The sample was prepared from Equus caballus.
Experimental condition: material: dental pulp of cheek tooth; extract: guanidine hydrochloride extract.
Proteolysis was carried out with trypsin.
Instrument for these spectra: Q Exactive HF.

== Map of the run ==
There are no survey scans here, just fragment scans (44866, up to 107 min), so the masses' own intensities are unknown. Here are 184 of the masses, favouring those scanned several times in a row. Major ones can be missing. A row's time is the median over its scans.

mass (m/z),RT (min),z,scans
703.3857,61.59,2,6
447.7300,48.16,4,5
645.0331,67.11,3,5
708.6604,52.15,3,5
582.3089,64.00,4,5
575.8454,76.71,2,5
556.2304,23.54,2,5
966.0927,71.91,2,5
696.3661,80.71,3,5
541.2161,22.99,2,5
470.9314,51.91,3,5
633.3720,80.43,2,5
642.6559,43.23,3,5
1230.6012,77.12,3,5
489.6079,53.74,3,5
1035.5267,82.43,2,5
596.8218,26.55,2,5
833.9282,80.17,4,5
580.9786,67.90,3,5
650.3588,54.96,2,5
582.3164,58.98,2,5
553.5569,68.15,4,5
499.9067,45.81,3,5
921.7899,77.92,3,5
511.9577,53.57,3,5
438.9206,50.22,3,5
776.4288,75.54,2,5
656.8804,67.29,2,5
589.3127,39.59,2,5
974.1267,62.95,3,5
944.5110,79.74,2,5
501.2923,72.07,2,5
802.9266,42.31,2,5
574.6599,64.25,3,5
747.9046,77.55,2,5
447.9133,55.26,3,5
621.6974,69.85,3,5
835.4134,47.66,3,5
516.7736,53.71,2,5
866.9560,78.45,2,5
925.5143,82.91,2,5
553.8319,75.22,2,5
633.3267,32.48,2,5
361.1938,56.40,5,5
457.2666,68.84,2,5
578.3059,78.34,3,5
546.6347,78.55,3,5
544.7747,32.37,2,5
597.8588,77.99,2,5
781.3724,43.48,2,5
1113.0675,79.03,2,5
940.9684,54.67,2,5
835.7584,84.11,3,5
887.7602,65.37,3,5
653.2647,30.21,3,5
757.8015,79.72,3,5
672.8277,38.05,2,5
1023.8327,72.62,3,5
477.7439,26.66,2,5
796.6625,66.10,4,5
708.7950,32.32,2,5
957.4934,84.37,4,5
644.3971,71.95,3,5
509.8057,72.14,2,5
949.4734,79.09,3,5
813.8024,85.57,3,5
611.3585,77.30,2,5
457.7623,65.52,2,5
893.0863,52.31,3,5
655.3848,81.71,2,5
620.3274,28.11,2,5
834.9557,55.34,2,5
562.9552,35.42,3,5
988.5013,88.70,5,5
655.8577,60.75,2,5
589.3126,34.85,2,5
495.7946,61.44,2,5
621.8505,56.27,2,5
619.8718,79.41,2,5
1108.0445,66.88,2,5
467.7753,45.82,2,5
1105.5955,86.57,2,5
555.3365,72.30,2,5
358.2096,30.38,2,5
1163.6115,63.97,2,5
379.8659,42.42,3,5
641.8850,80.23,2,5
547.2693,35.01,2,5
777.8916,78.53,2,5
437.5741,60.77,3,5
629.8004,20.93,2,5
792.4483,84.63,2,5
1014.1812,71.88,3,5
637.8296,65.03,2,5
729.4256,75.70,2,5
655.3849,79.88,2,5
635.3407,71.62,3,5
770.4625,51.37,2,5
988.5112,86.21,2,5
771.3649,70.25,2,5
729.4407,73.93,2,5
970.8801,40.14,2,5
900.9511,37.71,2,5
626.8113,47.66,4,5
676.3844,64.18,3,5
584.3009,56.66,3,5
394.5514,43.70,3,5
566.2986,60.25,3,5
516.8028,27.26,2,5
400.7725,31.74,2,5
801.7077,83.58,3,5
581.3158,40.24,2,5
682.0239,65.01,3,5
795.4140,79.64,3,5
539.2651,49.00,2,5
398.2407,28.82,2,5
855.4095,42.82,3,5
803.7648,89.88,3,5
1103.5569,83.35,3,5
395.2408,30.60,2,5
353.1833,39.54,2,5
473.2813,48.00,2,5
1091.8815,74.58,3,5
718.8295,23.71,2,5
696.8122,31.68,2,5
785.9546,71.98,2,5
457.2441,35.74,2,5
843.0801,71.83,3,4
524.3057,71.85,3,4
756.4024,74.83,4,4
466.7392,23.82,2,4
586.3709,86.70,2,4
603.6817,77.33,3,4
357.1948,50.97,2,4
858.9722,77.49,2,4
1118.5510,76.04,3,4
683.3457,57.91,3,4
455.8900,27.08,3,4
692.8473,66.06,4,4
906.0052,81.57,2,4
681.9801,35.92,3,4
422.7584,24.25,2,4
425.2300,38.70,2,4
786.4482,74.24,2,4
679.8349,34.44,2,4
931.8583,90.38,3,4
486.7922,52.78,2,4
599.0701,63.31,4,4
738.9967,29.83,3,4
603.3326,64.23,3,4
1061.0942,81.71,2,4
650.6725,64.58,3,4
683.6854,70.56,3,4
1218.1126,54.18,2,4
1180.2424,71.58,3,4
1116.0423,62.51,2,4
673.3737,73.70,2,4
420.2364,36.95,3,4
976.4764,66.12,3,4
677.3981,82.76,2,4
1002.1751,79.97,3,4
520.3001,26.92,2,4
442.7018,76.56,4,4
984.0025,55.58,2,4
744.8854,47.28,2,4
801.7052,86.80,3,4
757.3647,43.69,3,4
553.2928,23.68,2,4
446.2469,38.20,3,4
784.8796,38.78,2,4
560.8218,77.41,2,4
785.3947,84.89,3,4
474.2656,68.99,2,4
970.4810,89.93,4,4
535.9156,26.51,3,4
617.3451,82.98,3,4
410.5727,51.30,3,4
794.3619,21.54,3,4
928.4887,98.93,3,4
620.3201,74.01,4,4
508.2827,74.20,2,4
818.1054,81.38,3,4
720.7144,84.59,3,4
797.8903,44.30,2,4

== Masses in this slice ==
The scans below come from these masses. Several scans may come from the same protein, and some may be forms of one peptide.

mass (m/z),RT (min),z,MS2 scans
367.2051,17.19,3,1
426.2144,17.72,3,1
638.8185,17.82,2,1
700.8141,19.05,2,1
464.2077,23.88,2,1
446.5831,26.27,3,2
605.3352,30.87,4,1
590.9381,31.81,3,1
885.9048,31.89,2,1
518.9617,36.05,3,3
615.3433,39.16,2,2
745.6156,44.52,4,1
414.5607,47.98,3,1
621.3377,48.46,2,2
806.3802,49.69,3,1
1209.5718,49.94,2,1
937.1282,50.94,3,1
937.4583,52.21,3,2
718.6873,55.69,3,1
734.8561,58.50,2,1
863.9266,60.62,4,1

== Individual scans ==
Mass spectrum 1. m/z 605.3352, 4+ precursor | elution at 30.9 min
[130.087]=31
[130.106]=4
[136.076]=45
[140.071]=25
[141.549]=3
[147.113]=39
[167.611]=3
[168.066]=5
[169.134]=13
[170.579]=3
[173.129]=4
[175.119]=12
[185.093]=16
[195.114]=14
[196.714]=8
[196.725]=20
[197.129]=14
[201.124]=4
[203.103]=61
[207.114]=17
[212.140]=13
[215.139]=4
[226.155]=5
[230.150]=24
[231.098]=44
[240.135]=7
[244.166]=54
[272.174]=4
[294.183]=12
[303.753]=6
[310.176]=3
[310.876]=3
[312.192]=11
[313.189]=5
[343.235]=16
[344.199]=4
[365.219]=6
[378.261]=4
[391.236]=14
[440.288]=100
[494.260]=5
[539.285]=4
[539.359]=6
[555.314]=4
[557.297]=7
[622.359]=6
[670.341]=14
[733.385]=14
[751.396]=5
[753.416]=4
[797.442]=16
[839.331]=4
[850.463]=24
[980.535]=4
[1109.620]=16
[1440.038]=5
Top hit: TETKPPVAEKEVPSKEEVPPVK
Estimated confidence: good
Peak annotations: y1-NH3 at 130.09 | y1 at 147.11 | int(PV-CO) at 169.13 | int(PS) at 185.09 | int(PP) at 195.11 | int(PV) at 197.13 | a2 at 203.10 | int(TK-H2O) at 212.14 | int(KP) at 226.16 | int(TK) at 230.15 | b2 at 231.10 | int(PPV) at 294.18 | int(PSK) at 313.19 | y3 at 343.24 | int(PPVA) at 365.22 | y4 at 440.29 | int(PPVAE) at 494.26 | b5-H2O at 539.29 | y5 at 539.36 | y10++ at 555.31 | b5 at 557.30 | int(PPVAEK) at 622.36 | int(PSKEEV) at 670.34 | b7 at 753.42 | y7 at 797.44 | y10 at 1109.62

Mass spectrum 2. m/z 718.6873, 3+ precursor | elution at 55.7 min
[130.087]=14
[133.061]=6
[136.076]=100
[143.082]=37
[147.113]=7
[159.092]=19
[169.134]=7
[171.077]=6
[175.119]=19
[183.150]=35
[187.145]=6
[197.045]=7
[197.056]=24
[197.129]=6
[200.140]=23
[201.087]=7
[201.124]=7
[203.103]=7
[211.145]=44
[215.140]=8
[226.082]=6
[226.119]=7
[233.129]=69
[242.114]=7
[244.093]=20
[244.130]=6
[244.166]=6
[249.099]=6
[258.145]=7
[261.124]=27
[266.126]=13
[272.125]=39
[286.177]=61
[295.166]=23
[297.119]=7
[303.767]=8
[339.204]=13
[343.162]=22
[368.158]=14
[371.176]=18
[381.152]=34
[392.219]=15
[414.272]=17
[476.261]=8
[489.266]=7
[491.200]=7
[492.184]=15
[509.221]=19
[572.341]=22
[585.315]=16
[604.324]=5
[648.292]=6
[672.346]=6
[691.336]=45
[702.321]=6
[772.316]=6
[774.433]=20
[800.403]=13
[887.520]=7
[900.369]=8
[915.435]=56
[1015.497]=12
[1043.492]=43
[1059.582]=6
Top hit: AAEAGGAEDQYGFLTTSAKPLG
Estimated confidence: good
Peak annotations: immonium Y at 136.08 | b2 at 143.08 | a3 at 244.13 | b3 at 272.13 | y3 at 286.18 | b4 at 343.16 | int(YGF) at 368.16 | y4 at 414.27 | y6 at 572.34 | b9 at 772.32 | y8 at 774.43 | y9 at 887.52 | b10 at 900.37

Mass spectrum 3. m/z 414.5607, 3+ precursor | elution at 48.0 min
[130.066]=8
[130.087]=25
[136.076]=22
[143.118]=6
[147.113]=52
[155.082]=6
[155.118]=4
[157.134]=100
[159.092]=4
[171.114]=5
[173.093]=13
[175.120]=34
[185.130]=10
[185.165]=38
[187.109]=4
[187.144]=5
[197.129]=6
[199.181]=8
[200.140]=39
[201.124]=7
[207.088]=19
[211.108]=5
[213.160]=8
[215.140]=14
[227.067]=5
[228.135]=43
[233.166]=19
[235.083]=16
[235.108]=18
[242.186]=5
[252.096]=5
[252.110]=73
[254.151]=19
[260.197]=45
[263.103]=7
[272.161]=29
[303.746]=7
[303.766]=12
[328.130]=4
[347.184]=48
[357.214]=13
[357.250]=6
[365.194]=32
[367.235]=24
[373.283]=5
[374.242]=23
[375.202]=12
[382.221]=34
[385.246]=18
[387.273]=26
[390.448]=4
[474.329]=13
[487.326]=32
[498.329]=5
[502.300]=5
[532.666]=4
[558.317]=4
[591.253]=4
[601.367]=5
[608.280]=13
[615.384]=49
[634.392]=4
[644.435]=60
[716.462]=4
Top hit: HNLQDFINIK
Estimated confidence: firm
Peak annotations: y1-NH3 at 130.09 | y1 at 147.11 | b2-NH3 at 235.08 | y2-H2O at 242.19 | b2 at 252.11 | y2 at 260.20 | b3-H2O at 347.18 | y3-NH3 at 357.21 | b3 at 365.19 | y3 at 374.24 | int(FIN) at 375.20 | y4 at 487.33 | b5-NH3 at 591.25 | b5 at 608.28 | y5 at 634.39

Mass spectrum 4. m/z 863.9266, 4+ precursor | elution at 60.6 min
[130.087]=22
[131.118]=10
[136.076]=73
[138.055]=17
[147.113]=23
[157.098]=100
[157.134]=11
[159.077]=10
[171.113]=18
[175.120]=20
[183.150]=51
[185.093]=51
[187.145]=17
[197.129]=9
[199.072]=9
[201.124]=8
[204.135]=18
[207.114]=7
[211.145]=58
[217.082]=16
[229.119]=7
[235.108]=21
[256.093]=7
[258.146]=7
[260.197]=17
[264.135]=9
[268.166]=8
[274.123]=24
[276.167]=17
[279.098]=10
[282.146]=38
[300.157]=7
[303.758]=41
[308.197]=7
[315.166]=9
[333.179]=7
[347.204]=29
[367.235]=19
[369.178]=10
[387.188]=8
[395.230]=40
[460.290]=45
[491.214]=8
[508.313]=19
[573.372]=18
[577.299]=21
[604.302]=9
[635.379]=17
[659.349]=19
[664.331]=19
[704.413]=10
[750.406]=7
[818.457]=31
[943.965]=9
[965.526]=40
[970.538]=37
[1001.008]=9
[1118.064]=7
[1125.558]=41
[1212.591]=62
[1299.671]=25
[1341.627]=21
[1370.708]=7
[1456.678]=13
Top hit: SPPLIGSESAYDSFLSADDKAPVRGPESPFEGK picked at isotope +2
Estimated confidence: good
Peak annotations: y1-NH3 at 130.09 | immonium Y at 136.08 | y1 at 147.11 | a2 at 157.10 | b2 at 185.09 | y2 at 204.14 | int(IGS) at 258.15 | b3-H2O at 264.14 | int(APV) at 268.17 | b3 at 282.15 | int(PPL) at 308.20 | y3-H2O at 315.17 | y3 at 333.18 | a4 at 367.24 | int(IGSE) at 387.19 | b4 at 395.23 | b5 at 508.31 | y5 at 577.30 | y6 at 664.33 | y18++ at 943.97 | y12 at 1299.67 | y13 at 1370.71

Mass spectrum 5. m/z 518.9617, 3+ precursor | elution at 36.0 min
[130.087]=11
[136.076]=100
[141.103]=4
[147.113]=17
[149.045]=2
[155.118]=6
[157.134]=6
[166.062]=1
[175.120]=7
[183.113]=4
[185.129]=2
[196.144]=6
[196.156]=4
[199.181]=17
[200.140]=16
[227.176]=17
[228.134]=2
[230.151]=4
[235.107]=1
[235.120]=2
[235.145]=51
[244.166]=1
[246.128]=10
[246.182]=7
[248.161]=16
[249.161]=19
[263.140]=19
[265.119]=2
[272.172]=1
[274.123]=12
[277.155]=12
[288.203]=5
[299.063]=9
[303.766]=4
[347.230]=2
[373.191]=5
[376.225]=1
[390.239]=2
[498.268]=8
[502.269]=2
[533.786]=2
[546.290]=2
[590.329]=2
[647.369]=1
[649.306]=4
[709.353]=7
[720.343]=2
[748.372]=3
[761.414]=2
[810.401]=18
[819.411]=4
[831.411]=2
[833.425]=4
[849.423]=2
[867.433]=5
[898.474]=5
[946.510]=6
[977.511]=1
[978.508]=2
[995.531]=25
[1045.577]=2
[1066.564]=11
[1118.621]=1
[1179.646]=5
Top hit: unknown

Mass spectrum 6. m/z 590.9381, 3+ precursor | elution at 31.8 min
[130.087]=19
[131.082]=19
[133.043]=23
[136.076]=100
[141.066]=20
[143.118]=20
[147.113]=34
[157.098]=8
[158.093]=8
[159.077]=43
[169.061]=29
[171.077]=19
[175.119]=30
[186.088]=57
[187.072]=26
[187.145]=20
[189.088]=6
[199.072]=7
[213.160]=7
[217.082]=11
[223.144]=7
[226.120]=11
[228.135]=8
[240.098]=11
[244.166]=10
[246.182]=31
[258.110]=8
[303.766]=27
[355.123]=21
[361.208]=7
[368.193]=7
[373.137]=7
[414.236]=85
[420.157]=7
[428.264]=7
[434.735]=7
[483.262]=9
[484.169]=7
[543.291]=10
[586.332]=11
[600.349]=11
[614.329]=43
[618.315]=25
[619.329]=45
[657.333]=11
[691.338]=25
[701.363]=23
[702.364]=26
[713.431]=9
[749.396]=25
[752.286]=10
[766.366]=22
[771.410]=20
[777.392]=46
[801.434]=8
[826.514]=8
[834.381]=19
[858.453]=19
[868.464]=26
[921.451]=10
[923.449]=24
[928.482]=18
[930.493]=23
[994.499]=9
Top hit: SALRDAYC(cam)SEEQDVK
Estimated confidence: firm
Peak annotations: y1-NH3 at 130.09 | a2 at 131.08 | immonium C(cam) at 133.04 | immonium Y at 136.08 | b2-H2O at 141.07 | y1 at 147.11 | b2 at 159.08 | a3 at 244.17 | y2 at 246.18 | y3 at 361.21 | int(EQD) at 373.14 | b4 at 428.26 | b5 at 543.29 | a6 at 586.33 | b6 at 614.33 | y5 at 618.32 | a7 at 749.40 | b7 at 777.39 | y7 at 834.38

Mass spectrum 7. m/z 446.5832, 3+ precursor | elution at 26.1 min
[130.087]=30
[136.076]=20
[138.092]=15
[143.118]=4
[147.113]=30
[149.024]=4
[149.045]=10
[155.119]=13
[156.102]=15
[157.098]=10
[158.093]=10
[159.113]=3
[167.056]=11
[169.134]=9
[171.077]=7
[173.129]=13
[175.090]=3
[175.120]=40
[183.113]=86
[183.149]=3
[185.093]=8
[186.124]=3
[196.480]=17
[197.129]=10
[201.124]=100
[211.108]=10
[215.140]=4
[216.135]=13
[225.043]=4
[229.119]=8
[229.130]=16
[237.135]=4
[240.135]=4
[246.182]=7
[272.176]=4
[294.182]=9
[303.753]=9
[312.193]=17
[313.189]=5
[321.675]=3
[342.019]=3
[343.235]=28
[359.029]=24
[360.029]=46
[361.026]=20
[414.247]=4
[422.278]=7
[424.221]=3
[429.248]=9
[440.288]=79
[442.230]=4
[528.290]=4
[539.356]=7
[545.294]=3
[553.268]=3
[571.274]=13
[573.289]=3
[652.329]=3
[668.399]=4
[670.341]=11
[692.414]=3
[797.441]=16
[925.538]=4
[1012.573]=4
Compared with scan 1, the neutral mass is about 1080.58 Da lighter. Recurring here: that scan's y1, y3, y4, y5 and y7.
Top hit: EVPSKEEVPPVK
Estimated confidence: firm
Peak annotations: y1-NH3 at 130.09 | y1 at 147.11 | a2 at 201.12 | b2-H2O at 211.11 | b2 at 229.12 | y2 at 246.18 | int(VPP) at 294.18 | int(PSK) at 313.19 | y3 at 343.24 | y4-H2O at 422.28 | y4 at 440.29 | int(PSKE) at 442.23 | y5 at 539.36 | int(PSKEE) at 571.27 | b6-H2O at 652.33 | y6 at 668.40 | b6 at 670.34 | y7 at 797.44 | y8 at 925.54 | y9 at 1012.57

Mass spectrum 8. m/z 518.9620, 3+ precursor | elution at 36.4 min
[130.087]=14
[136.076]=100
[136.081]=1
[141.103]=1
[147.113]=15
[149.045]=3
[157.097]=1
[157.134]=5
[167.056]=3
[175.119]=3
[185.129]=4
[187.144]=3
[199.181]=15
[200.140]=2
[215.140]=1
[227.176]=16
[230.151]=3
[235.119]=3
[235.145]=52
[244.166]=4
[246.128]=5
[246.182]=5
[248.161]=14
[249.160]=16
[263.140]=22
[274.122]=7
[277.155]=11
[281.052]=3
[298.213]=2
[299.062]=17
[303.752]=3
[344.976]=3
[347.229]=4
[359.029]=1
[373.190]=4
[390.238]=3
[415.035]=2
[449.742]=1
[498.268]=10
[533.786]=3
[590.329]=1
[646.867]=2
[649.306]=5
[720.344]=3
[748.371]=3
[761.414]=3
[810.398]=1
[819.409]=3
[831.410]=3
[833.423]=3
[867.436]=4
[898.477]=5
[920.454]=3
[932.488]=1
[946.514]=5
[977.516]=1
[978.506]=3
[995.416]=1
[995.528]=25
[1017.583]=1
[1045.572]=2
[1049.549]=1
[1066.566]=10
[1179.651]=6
Top hit: not identified

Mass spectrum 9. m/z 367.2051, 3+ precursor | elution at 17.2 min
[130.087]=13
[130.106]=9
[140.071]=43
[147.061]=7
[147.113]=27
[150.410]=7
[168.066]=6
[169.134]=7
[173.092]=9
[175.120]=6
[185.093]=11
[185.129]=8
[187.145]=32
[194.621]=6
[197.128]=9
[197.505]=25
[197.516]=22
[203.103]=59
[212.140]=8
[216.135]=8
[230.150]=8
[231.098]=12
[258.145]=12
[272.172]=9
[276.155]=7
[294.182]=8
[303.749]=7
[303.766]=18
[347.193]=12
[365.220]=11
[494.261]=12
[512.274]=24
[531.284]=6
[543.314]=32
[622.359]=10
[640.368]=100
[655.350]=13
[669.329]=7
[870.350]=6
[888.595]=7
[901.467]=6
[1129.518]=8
Top hit: TETKPPVAEK
Estimated confidence: firm
Peak annotations: y1-NH3 at 130.09 | y1 at 147.11 | int(PV-CO) at 169.13 | int(PV) at 197.13 | a2 at 203.10 | int(TK-H2O) at 212.14 | int(TK) at 230.15 | b2 at 231.10 | y2-H2O at 258.15 | y2 at 276.16 | int(PPV) at 294.18 | y3 at 347.19 | int(PPVA) at 365.22 | int(PPVAE) at 494.26 | y5 at 543.31 | y6-H2O at 622.36 | y6 at 640.37

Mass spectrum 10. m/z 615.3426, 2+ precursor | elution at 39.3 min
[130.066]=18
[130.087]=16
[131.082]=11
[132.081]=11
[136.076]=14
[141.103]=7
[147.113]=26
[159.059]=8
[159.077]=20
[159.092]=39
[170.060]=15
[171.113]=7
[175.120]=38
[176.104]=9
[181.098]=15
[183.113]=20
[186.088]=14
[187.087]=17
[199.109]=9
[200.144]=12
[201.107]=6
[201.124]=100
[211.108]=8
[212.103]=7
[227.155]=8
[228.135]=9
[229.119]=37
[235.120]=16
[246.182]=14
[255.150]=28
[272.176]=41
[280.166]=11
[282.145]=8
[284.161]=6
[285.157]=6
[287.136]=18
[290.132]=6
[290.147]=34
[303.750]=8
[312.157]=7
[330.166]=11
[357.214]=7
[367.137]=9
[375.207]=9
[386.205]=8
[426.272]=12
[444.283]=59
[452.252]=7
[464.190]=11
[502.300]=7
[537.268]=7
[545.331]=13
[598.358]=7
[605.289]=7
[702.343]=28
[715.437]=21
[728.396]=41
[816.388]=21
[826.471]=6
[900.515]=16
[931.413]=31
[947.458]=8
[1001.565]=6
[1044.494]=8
Top hit: DLTGQVATPTVK
Estimated confidence: firm
Peak annotations: y1-NH3 at 130.09 | y1 at 147.11 | a2 at 201.12 | b2-H2O at 211.11 | b2 at 229.12 | y2 at 246.18 | int(GQV) at 285.16 | int(TGQ) at 287.14 | b3-H2O at 312.16 | b3 at 330.17 | int(TGQV) at 386.21 | y4-H2O at 426.27 | y4 at 444.28 | y5 at 545.33 | y6-H2O at 598.36 | y7 at 715.44 | y8-NH3 at 826.47 | y9 at 900.52 | y10 at 1001.57

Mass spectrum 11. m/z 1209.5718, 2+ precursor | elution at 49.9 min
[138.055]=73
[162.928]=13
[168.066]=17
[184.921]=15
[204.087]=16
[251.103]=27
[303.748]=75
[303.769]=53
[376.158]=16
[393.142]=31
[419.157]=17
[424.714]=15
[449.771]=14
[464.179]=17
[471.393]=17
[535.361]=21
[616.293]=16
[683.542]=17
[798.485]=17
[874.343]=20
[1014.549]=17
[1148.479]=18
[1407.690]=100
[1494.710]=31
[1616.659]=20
Top hit: DYNASASTISPPSSMEEDKFIK picked at isotope +1
Estimated confidence: tentative
Peak annotations: a2 at 251.10 | b3 at 393.14 | b4 at 464.18 | y4 at 535.36 | y12 at 1407.69 | y13 at 1494.71

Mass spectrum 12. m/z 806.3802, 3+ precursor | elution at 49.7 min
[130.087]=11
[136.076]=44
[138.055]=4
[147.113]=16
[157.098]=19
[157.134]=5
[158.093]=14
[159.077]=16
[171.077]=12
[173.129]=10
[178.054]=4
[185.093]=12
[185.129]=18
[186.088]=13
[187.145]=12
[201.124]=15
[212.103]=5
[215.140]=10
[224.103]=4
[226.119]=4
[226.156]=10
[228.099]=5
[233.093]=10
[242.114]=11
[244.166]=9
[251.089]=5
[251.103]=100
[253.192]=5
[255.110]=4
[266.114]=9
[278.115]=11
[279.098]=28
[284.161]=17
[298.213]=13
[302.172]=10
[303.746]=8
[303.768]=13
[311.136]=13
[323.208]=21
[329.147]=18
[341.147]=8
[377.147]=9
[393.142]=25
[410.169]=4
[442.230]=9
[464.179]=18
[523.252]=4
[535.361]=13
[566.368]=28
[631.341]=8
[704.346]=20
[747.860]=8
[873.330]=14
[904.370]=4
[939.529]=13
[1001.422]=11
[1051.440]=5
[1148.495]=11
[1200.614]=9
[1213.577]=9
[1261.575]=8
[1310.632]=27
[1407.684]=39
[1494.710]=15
Top hit: DYNASASTISPPSSMEEDKFIK
Estimated confidence: good
Peak annotations: y1-NH3 at 130.09 | immonium Y at 136.08 | y1 at 147.11 | int(SP-CO) at 157.10 | int(NA-CO) at 158.09 | int(AS) at 159.08 | int(IS-CO) at 173.13 | int(SP) at 185.09 | int(NA) at 186.09 | int(TI-CO) at 187.15 | int(IS) at 201.12 | int(TI) at 215.14 | a2 at 251.10 | int(YN) at 278.12 | b2 at 279.10 | int(STI-H2O) at 284.16 | int(STI) at 302.17 | b3 at 393.14 | b4 at 464.18 | y4 at 535.36 | y12++ at 704.35 | y13++ at 747.86 | y10 at 1213.58 | y11 at 1310.63 | y12 at 1407.68 | y13 at 1494.71

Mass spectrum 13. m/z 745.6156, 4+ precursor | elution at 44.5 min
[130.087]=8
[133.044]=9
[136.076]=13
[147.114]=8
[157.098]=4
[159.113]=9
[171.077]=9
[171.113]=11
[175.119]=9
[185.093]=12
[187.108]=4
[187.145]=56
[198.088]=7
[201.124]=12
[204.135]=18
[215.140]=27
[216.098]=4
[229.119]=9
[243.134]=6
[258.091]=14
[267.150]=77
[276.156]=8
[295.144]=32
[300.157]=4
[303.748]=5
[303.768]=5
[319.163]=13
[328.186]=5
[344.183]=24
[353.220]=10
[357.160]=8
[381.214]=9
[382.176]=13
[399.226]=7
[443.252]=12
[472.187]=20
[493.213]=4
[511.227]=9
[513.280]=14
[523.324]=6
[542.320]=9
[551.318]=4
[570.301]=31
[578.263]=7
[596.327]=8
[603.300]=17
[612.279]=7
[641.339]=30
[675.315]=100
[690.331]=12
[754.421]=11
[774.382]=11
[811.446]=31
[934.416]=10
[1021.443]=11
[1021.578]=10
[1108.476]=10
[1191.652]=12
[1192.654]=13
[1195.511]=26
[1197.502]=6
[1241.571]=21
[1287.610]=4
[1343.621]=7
Top hit: TLEVVSPSQSVTGSAGHTPYYQSPTEEK
Estimated confidence: good
Peak annotations: y1-NH3 at 130.09 | immonium Y at 136.08 | y1 at 147.11 | a2 at 187.15 | int(GSA-H2O) at 198.09 | b2 at 215.14 | int(GSA) at 216.10 | y2 at 276.16 | int(EVV) at 328.19 | b3 at 344.18 | b4 at 443.25 | b5 at 542.32 | y5 at 603.30 | y10-H2O++ at 612.28 | y6 at 690.33 | y10 at 1241.57

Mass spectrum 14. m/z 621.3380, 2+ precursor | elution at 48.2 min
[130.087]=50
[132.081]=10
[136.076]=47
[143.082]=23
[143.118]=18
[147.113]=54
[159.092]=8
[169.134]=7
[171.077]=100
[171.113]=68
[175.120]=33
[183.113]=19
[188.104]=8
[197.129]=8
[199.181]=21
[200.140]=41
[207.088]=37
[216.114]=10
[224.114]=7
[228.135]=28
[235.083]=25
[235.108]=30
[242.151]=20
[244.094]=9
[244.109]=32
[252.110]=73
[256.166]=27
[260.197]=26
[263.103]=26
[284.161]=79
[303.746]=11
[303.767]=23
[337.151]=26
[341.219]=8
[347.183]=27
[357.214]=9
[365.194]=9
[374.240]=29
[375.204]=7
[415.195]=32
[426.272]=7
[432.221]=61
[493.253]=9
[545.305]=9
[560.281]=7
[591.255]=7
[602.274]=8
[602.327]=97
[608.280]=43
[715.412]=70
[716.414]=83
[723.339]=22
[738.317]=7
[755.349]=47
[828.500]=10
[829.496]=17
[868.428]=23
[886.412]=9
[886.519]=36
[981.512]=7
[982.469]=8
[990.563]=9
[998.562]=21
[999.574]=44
Same neutral mass as scan 3, at another charge and at about the same time. Shared peaks include scan 3's b2, b3, b5, y1, y2 and y3.
Top hit: HNLQDFINIK
Estimated confidence: firm
Peak annotations: y1-NH3 at 130.09 | y1 at 147.11 | a2 at 224.11 | b2-NH3 at 235.08 | b2 at 252.11 | y2 at 260.20 | int(INI) at 341.22 | b3-H2O at 347.18 | y3-NH3 at 357.21 | b3 at 365.19 | y3 at 374.24 | int(FIN) at 375.20 | b4 at 493.25 | b5-NH3 at 591.26 | b5 at 608.28 | b6-NH3 at 738.32 | b6 at 755.35 | b7 at 868.43 | b8 at 982.47 | y8 at 990.56

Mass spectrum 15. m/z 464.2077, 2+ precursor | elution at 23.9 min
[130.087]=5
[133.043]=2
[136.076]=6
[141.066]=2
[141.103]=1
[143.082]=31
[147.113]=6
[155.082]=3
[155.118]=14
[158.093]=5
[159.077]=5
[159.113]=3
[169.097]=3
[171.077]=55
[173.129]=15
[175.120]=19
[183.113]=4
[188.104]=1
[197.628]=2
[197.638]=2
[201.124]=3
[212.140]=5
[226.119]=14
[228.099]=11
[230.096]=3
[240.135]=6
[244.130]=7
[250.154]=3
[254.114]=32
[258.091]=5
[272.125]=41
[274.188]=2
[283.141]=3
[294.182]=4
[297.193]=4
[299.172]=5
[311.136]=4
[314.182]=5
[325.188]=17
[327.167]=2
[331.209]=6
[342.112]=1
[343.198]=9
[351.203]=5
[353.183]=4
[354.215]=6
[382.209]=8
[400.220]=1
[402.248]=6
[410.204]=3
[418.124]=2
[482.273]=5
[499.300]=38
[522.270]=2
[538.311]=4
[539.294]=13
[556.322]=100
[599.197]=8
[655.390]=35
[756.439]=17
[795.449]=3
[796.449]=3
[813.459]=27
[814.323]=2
Top hit: LSKPC(cam)C(cam)Y
Estimated confidence: tentative
Peak annotations: immonium C(cam) at 133.04 | immonium Y at 136.08 | a2 at 173.13 | b2-H2O at 183.11 | b2 at 201.12 | y2 at 342.11 | y4 at 599.20 | y6 at 814.32

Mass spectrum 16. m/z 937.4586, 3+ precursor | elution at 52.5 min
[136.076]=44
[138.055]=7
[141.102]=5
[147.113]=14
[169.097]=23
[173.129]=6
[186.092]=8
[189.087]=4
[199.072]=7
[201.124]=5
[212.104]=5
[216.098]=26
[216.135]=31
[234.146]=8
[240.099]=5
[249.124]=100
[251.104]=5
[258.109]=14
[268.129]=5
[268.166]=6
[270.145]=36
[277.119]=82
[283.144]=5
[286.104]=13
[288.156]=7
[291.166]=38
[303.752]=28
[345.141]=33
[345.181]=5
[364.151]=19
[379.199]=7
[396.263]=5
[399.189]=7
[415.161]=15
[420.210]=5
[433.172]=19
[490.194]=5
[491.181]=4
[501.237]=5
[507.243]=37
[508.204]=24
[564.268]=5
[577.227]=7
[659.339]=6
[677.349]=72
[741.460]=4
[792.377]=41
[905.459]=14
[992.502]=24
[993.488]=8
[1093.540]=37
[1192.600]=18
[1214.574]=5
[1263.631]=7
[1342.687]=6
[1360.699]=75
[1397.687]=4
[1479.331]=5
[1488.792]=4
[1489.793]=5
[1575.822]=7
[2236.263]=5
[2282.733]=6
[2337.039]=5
Top hit: FESSLYSQEYSKPAVTSLN(deam)GLSEGSK picked at isotope +1
Estimated confidence: good
Peak annotations: immonium Y at 136.08 | int(PA-CO) at 141.10 | y1 at 147.11 | int(PA) at 169.10 | int(SL-CO) at 173.13 | int(TS) at 189.09 | int(SL) at 201.12 | int(SQ) at 216.10 | y2-H2O at 216.14 | y2 at 234.15 | int(QE-H2O) at 240.10 | a2 at 249.12 | int(YS) at 251.10 | int(QE) at 258.11 | int(PAV) at 268.17 | int(SSL-H2O) at 270.15 | b2 at 277.12 | int(SSL) at 288.16 | y3 at 291.17 | int(SQE) at 345.14 | b3 at 364.15 | int(YSK) at 379.20 | int(KPAV) at 396.26 | y4 at 420.21 | b4-H2O at 433.17 | y5 at 507.24 | int(YSQE) at 508.20 | b5 at 564.27 | y7-H2O at 659.34 | y7 at 677.35 | y8 at 792.38 | y9 at 905.46 | y11 at 1093.54 | y12 at 1192.60 | y14-H2O at 1342.69 | y14 at 1360.70 | y15 at 1488.79 | y15 isotope at 1489.79 | y16 at 1575.82

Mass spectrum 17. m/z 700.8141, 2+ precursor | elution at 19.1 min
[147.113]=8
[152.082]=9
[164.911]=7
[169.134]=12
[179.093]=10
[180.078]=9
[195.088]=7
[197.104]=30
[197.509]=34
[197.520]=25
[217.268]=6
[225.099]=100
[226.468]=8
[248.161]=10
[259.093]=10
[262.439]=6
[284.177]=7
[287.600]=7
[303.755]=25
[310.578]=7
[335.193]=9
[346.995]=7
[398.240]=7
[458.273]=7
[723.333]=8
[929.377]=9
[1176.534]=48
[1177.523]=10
Top hit: HSPVEEEEESTK
Estimated confidence: good
Peak annotations: y1 at 147.11 | a2 at 197.10 | b2 at 225.10 | y2 at 248.16 | int(EE) at 259.09 | y3 at 335.19 | y10 at 1176.53

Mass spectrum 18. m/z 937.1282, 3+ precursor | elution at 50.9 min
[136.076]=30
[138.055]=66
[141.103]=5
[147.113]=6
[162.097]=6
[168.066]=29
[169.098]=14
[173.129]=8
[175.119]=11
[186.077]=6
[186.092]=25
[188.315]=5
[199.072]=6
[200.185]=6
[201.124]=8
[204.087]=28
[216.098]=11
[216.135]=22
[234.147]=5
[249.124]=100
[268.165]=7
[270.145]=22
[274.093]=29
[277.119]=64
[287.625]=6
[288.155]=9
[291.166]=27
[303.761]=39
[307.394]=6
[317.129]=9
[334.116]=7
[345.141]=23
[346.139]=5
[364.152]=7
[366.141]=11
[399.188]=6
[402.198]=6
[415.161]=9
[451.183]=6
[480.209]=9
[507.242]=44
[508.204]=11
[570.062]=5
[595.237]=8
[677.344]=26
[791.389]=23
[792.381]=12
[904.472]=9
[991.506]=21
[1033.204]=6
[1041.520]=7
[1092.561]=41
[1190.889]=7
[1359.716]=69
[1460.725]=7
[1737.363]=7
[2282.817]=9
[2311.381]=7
Top hit: FESSLYSQEYSKPAVTSLNGLSEGSK picked at isotope +1
Estimated confidence: firm
Peak annotations: immonium Y at 136.08 | int(PA-CO) at 141.10 | y1 at 147.11 | int(PA) at 169.10 | int(SL-CO) at 173.13 | int(SL) at 201.12 | int(SQ) at 216.10 | y2-H2O at 216.14 | y2 at 234.15 | a2 at 249.12 | int(PAV) at 268.17 | int(SSL-H2O) at 270.15 | b2 at 277.12 | int(SSL) at 288.16 | y3 at 291.17 | int(SQE) at 345.14 | b3-H2O at 346.14 | b3 at 364.15 | y4-H2O at 402.20 | b4 at 451.18 | y5 at 507.24 | int(YSQE) at 508.20 | y7 at 677.34 | y8 at 791.39 | y9 at 904.47 | y10 at 991.51 | y20++ at 1041.52 | y11 at 1092.56 | y14 at 1359.72

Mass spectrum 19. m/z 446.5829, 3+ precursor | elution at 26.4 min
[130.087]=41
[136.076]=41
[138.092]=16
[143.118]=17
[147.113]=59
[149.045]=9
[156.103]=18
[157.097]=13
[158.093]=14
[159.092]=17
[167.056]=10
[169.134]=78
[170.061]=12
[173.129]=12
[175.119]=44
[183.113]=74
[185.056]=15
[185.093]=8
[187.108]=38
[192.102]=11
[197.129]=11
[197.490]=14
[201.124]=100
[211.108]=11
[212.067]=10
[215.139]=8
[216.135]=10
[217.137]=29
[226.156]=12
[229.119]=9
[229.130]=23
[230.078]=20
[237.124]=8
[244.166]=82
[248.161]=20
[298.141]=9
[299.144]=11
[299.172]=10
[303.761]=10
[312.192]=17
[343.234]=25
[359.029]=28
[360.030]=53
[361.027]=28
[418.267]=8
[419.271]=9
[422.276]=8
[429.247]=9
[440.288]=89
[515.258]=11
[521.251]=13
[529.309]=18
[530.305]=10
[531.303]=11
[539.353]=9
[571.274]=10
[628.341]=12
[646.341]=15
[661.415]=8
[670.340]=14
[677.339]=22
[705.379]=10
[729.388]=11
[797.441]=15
The same precursor as scan 7 and at about the same time. Recurring here: that scan's b2, b6, y1, y3, y4, y5 and y7.
Top hit: EVPSKEEVPPVK
Estimated confidence: firm
Peak annotations: y1-NH3 at 130.09 | y1 at 147.11 | a2 at 201.12 | b2-H2O at 211.11 | b2 at 229.12 | y3 at 343.23 | y4-H2O at 422.28 | y4 at 440.29 | y5 at 539.35 | int(PSKEE) at 571.27 | b6 at 670.34 | y7 at 797.44

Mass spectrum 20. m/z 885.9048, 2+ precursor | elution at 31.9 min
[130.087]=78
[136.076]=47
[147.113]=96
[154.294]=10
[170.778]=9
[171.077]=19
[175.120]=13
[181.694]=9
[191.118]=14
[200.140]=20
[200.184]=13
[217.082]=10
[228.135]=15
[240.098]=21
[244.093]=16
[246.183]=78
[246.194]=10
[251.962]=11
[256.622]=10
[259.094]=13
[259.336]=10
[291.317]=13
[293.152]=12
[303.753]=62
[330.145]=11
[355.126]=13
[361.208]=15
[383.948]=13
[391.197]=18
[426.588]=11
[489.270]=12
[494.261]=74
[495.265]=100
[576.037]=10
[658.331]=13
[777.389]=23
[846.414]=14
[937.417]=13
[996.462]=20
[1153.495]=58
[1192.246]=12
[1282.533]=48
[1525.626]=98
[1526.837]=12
Same neutral mass as scan 6, at another charge and at about the same time. Shared peaks include that scan's b7, y1, y2 and y3.
Top hit: SALRDAYC(cam)SEEQDVK
Estimated confidence: firm
Peak annotations: y1-NH3 at 130.09 | immonium Y at 136.08 | y1 at 147.11 | int(SE) at 217.08 | int(QD) at 244.09 | y2 at 246.18 | int(EE) at 259.09 | y3 at 361.21 | y4 at 489.27 | b7 at 777.39 | b8 at 937.42 | b10 at 1153.50 | b11 at 1282.53 | b13 at 1525.63

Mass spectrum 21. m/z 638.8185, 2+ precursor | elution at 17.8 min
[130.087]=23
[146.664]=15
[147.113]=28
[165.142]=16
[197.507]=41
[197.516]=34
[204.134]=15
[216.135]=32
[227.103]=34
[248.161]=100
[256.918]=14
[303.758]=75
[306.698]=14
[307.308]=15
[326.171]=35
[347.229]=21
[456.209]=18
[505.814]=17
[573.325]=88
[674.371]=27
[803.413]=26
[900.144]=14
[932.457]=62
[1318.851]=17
Top hit: ESKEETPEVTK
Estimated confidence: firm
Peak annotations: y1-NH3 at 130.09 | y1 at 147.11 | int(SK) at 216.14 | int(PE) at 227.10 | y2 at 248.16 | int(PEV) at 326.17 | y3 at 347.23 | b4-H2O at 456.21 | y5 at 573.33 | y6 at 674.37 | y7 at 803.41 | y8 at 932.46

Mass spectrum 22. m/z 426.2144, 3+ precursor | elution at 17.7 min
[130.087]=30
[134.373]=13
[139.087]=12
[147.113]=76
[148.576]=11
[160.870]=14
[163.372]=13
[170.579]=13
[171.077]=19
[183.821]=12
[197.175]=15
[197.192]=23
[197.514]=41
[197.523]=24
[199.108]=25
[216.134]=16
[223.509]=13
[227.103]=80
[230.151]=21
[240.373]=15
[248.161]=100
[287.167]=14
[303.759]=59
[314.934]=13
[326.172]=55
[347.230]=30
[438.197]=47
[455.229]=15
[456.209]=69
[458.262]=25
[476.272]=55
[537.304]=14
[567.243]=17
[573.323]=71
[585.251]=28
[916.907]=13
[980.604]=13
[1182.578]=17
Same neutral mass as scan 21, at another charge and at about the same time. Recurring here: that scan's y1, y2, y3 and y5.
Top hit: ESKEETPEVTK
Estimated confidence: firm
Peak annotations: y1-NH3 at 130.09 | y1 at 147.11 | int(TP) at 199.11 | int(SK) at 216.13 | int(PE) at 227.10 | y2-H2O at 230.15 | y2 at 248.16 | y5++ at 287.17 | int(PEV) at 326.17 | y3 at 347.23 | b4-H2O at 456.21 | y4-H2O at 458.26 | y4 at 476.27 | y5 at 573.32 | b5-H2O at 585.25

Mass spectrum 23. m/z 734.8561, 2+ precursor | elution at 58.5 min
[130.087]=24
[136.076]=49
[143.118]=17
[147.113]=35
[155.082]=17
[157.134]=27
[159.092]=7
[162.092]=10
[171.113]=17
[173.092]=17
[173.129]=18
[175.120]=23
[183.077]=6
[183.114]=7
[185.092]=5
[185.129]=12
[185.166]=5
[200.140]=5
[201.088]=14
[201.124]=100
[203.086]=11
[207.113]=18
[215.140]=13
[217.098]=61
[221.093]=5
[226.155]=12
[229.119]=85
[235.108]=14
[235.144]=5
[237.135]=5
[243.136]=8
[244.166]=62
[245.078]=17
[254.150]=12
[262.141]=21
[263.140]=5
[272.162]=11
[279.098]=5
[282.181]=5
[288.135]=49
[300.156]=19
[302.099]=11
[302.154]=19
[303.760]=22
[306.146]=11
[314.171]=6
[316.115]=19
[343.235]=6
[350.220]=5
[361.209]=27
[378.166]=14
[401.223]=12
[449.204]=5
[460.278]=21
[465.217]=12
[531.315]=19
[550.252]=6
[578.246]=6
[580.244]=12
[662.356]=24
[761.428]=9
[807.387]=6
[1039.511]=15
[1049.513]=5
Top hit: VEAEDYVMAVVDK picked at isotope +1
Estimated confidence: firm
Peak annotations: y1-NH3 at 130.09 | immonium Y at 136.08 | int(AV-CO) at 143.12 | y1 at 147.11 | int(AV) at 171.11 | int(EA-CO) at 173.09 | int(EA-H2O) at 183.08 | int(EA) at 201.09 | a2 at 201.12 | int(MA) at 203.09 | b2 at 229.12 | int(YV-CO) at 235.14 | int(ED) at 245.08 | y2 at 262.14 | int(YV) at 263.14 | a3 at 272.16 | int(DY) at 279.10 | b3 at 300.16 | int(VMA) at 302.15 | int(VVD) at 314.17 | int(AED) at 316.12 | y3 at 361.21 | int(DYV) at 378.17 | int(VMAV) at 401.22 | y4 at 460.28 | int(YVMA) at 465.22 | y5 at 531.32 | y6 at 662.36 | y7 at 761.43 | y9 at 1039.51

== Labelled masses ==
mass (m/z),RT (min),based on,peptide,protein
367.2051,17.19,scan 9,TETKPPVAEK,MAP1B
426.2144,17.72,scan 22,ESKEETPEVTK,MAP1B
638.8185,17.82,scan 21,ESKEETPEVTK,MAP1B
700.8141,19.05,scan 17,HSPVEEEEESTK,MAP1B
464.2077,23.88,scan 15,LSKPC(cam)C(cam)Y (uncertain),"MAP1B, if the peptide is right"
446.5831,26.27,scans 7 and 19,EVPSKEEVPPVK,MAP1B
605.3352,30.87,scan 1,TETKPPVAEKEVPSKEEVPPVK,MAP1B
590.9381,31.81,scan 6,SALRDAYC(cam)SEEQDVK,MAP1B
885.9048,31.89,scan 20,SALRDAYC(cam)SEEQDVK,MAP1B
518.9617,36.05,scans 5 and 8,unknown,-
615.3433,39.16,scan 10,DLTGQVATPTVK,MAP1B
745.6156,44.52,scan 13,TLEVVSPSQSVTGSAGHTPYYQSPTEEK,MAP1B
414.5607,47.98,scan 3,HNLQDFINIK,MAP1B
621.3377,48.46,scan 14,HNLQDFINIK,MAP1B
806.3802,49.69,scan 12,DYNASASTISPPSSMEEDKFIK,MAP1B
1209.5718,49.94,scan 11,DYNASASTISPPSSMEEDKFIK picked at isotope +1 (uncertain),"MAP1B, if the peptide is right"
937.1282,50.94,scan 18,FESSLYSQEYSKPAVTSLNGLSEGSK picked at isotope +1,MAP1B
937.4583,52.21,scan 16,FESSLYSQEYSKPAVTSLN(deam)GLSEGSK picked at isotope +1,MAP1B
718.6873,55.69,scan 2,AAEAGGAEDQYGFLTTSAKPLG,MAP1B
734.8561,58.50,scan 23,VEAEDYVMAVVDK picked at isotope +1,MAP1B
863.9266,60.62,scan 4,SPPLIGSESAYDSFLSADDKAPVRGPESPFEGK picked at isotope +2,MAP1B

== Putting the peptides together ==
- Scans 1, 2, 3, 4, 6, 7, 9, 10, 12, 13, 14, 16, 17, 18, 19, 20, 21, 22 and 23: 14 peptides of Microtubule associated protein 1B (MAP1B, A0A9L0TGU3). These scans cover residues 204-213, 520-531, 560-570, 596-617, 923-934, 994-1028, 1120-1145, 1153-1189, 1274-1301 and 1357-1389 of its 2426 residues. Scans 11 and 15 may belong here too.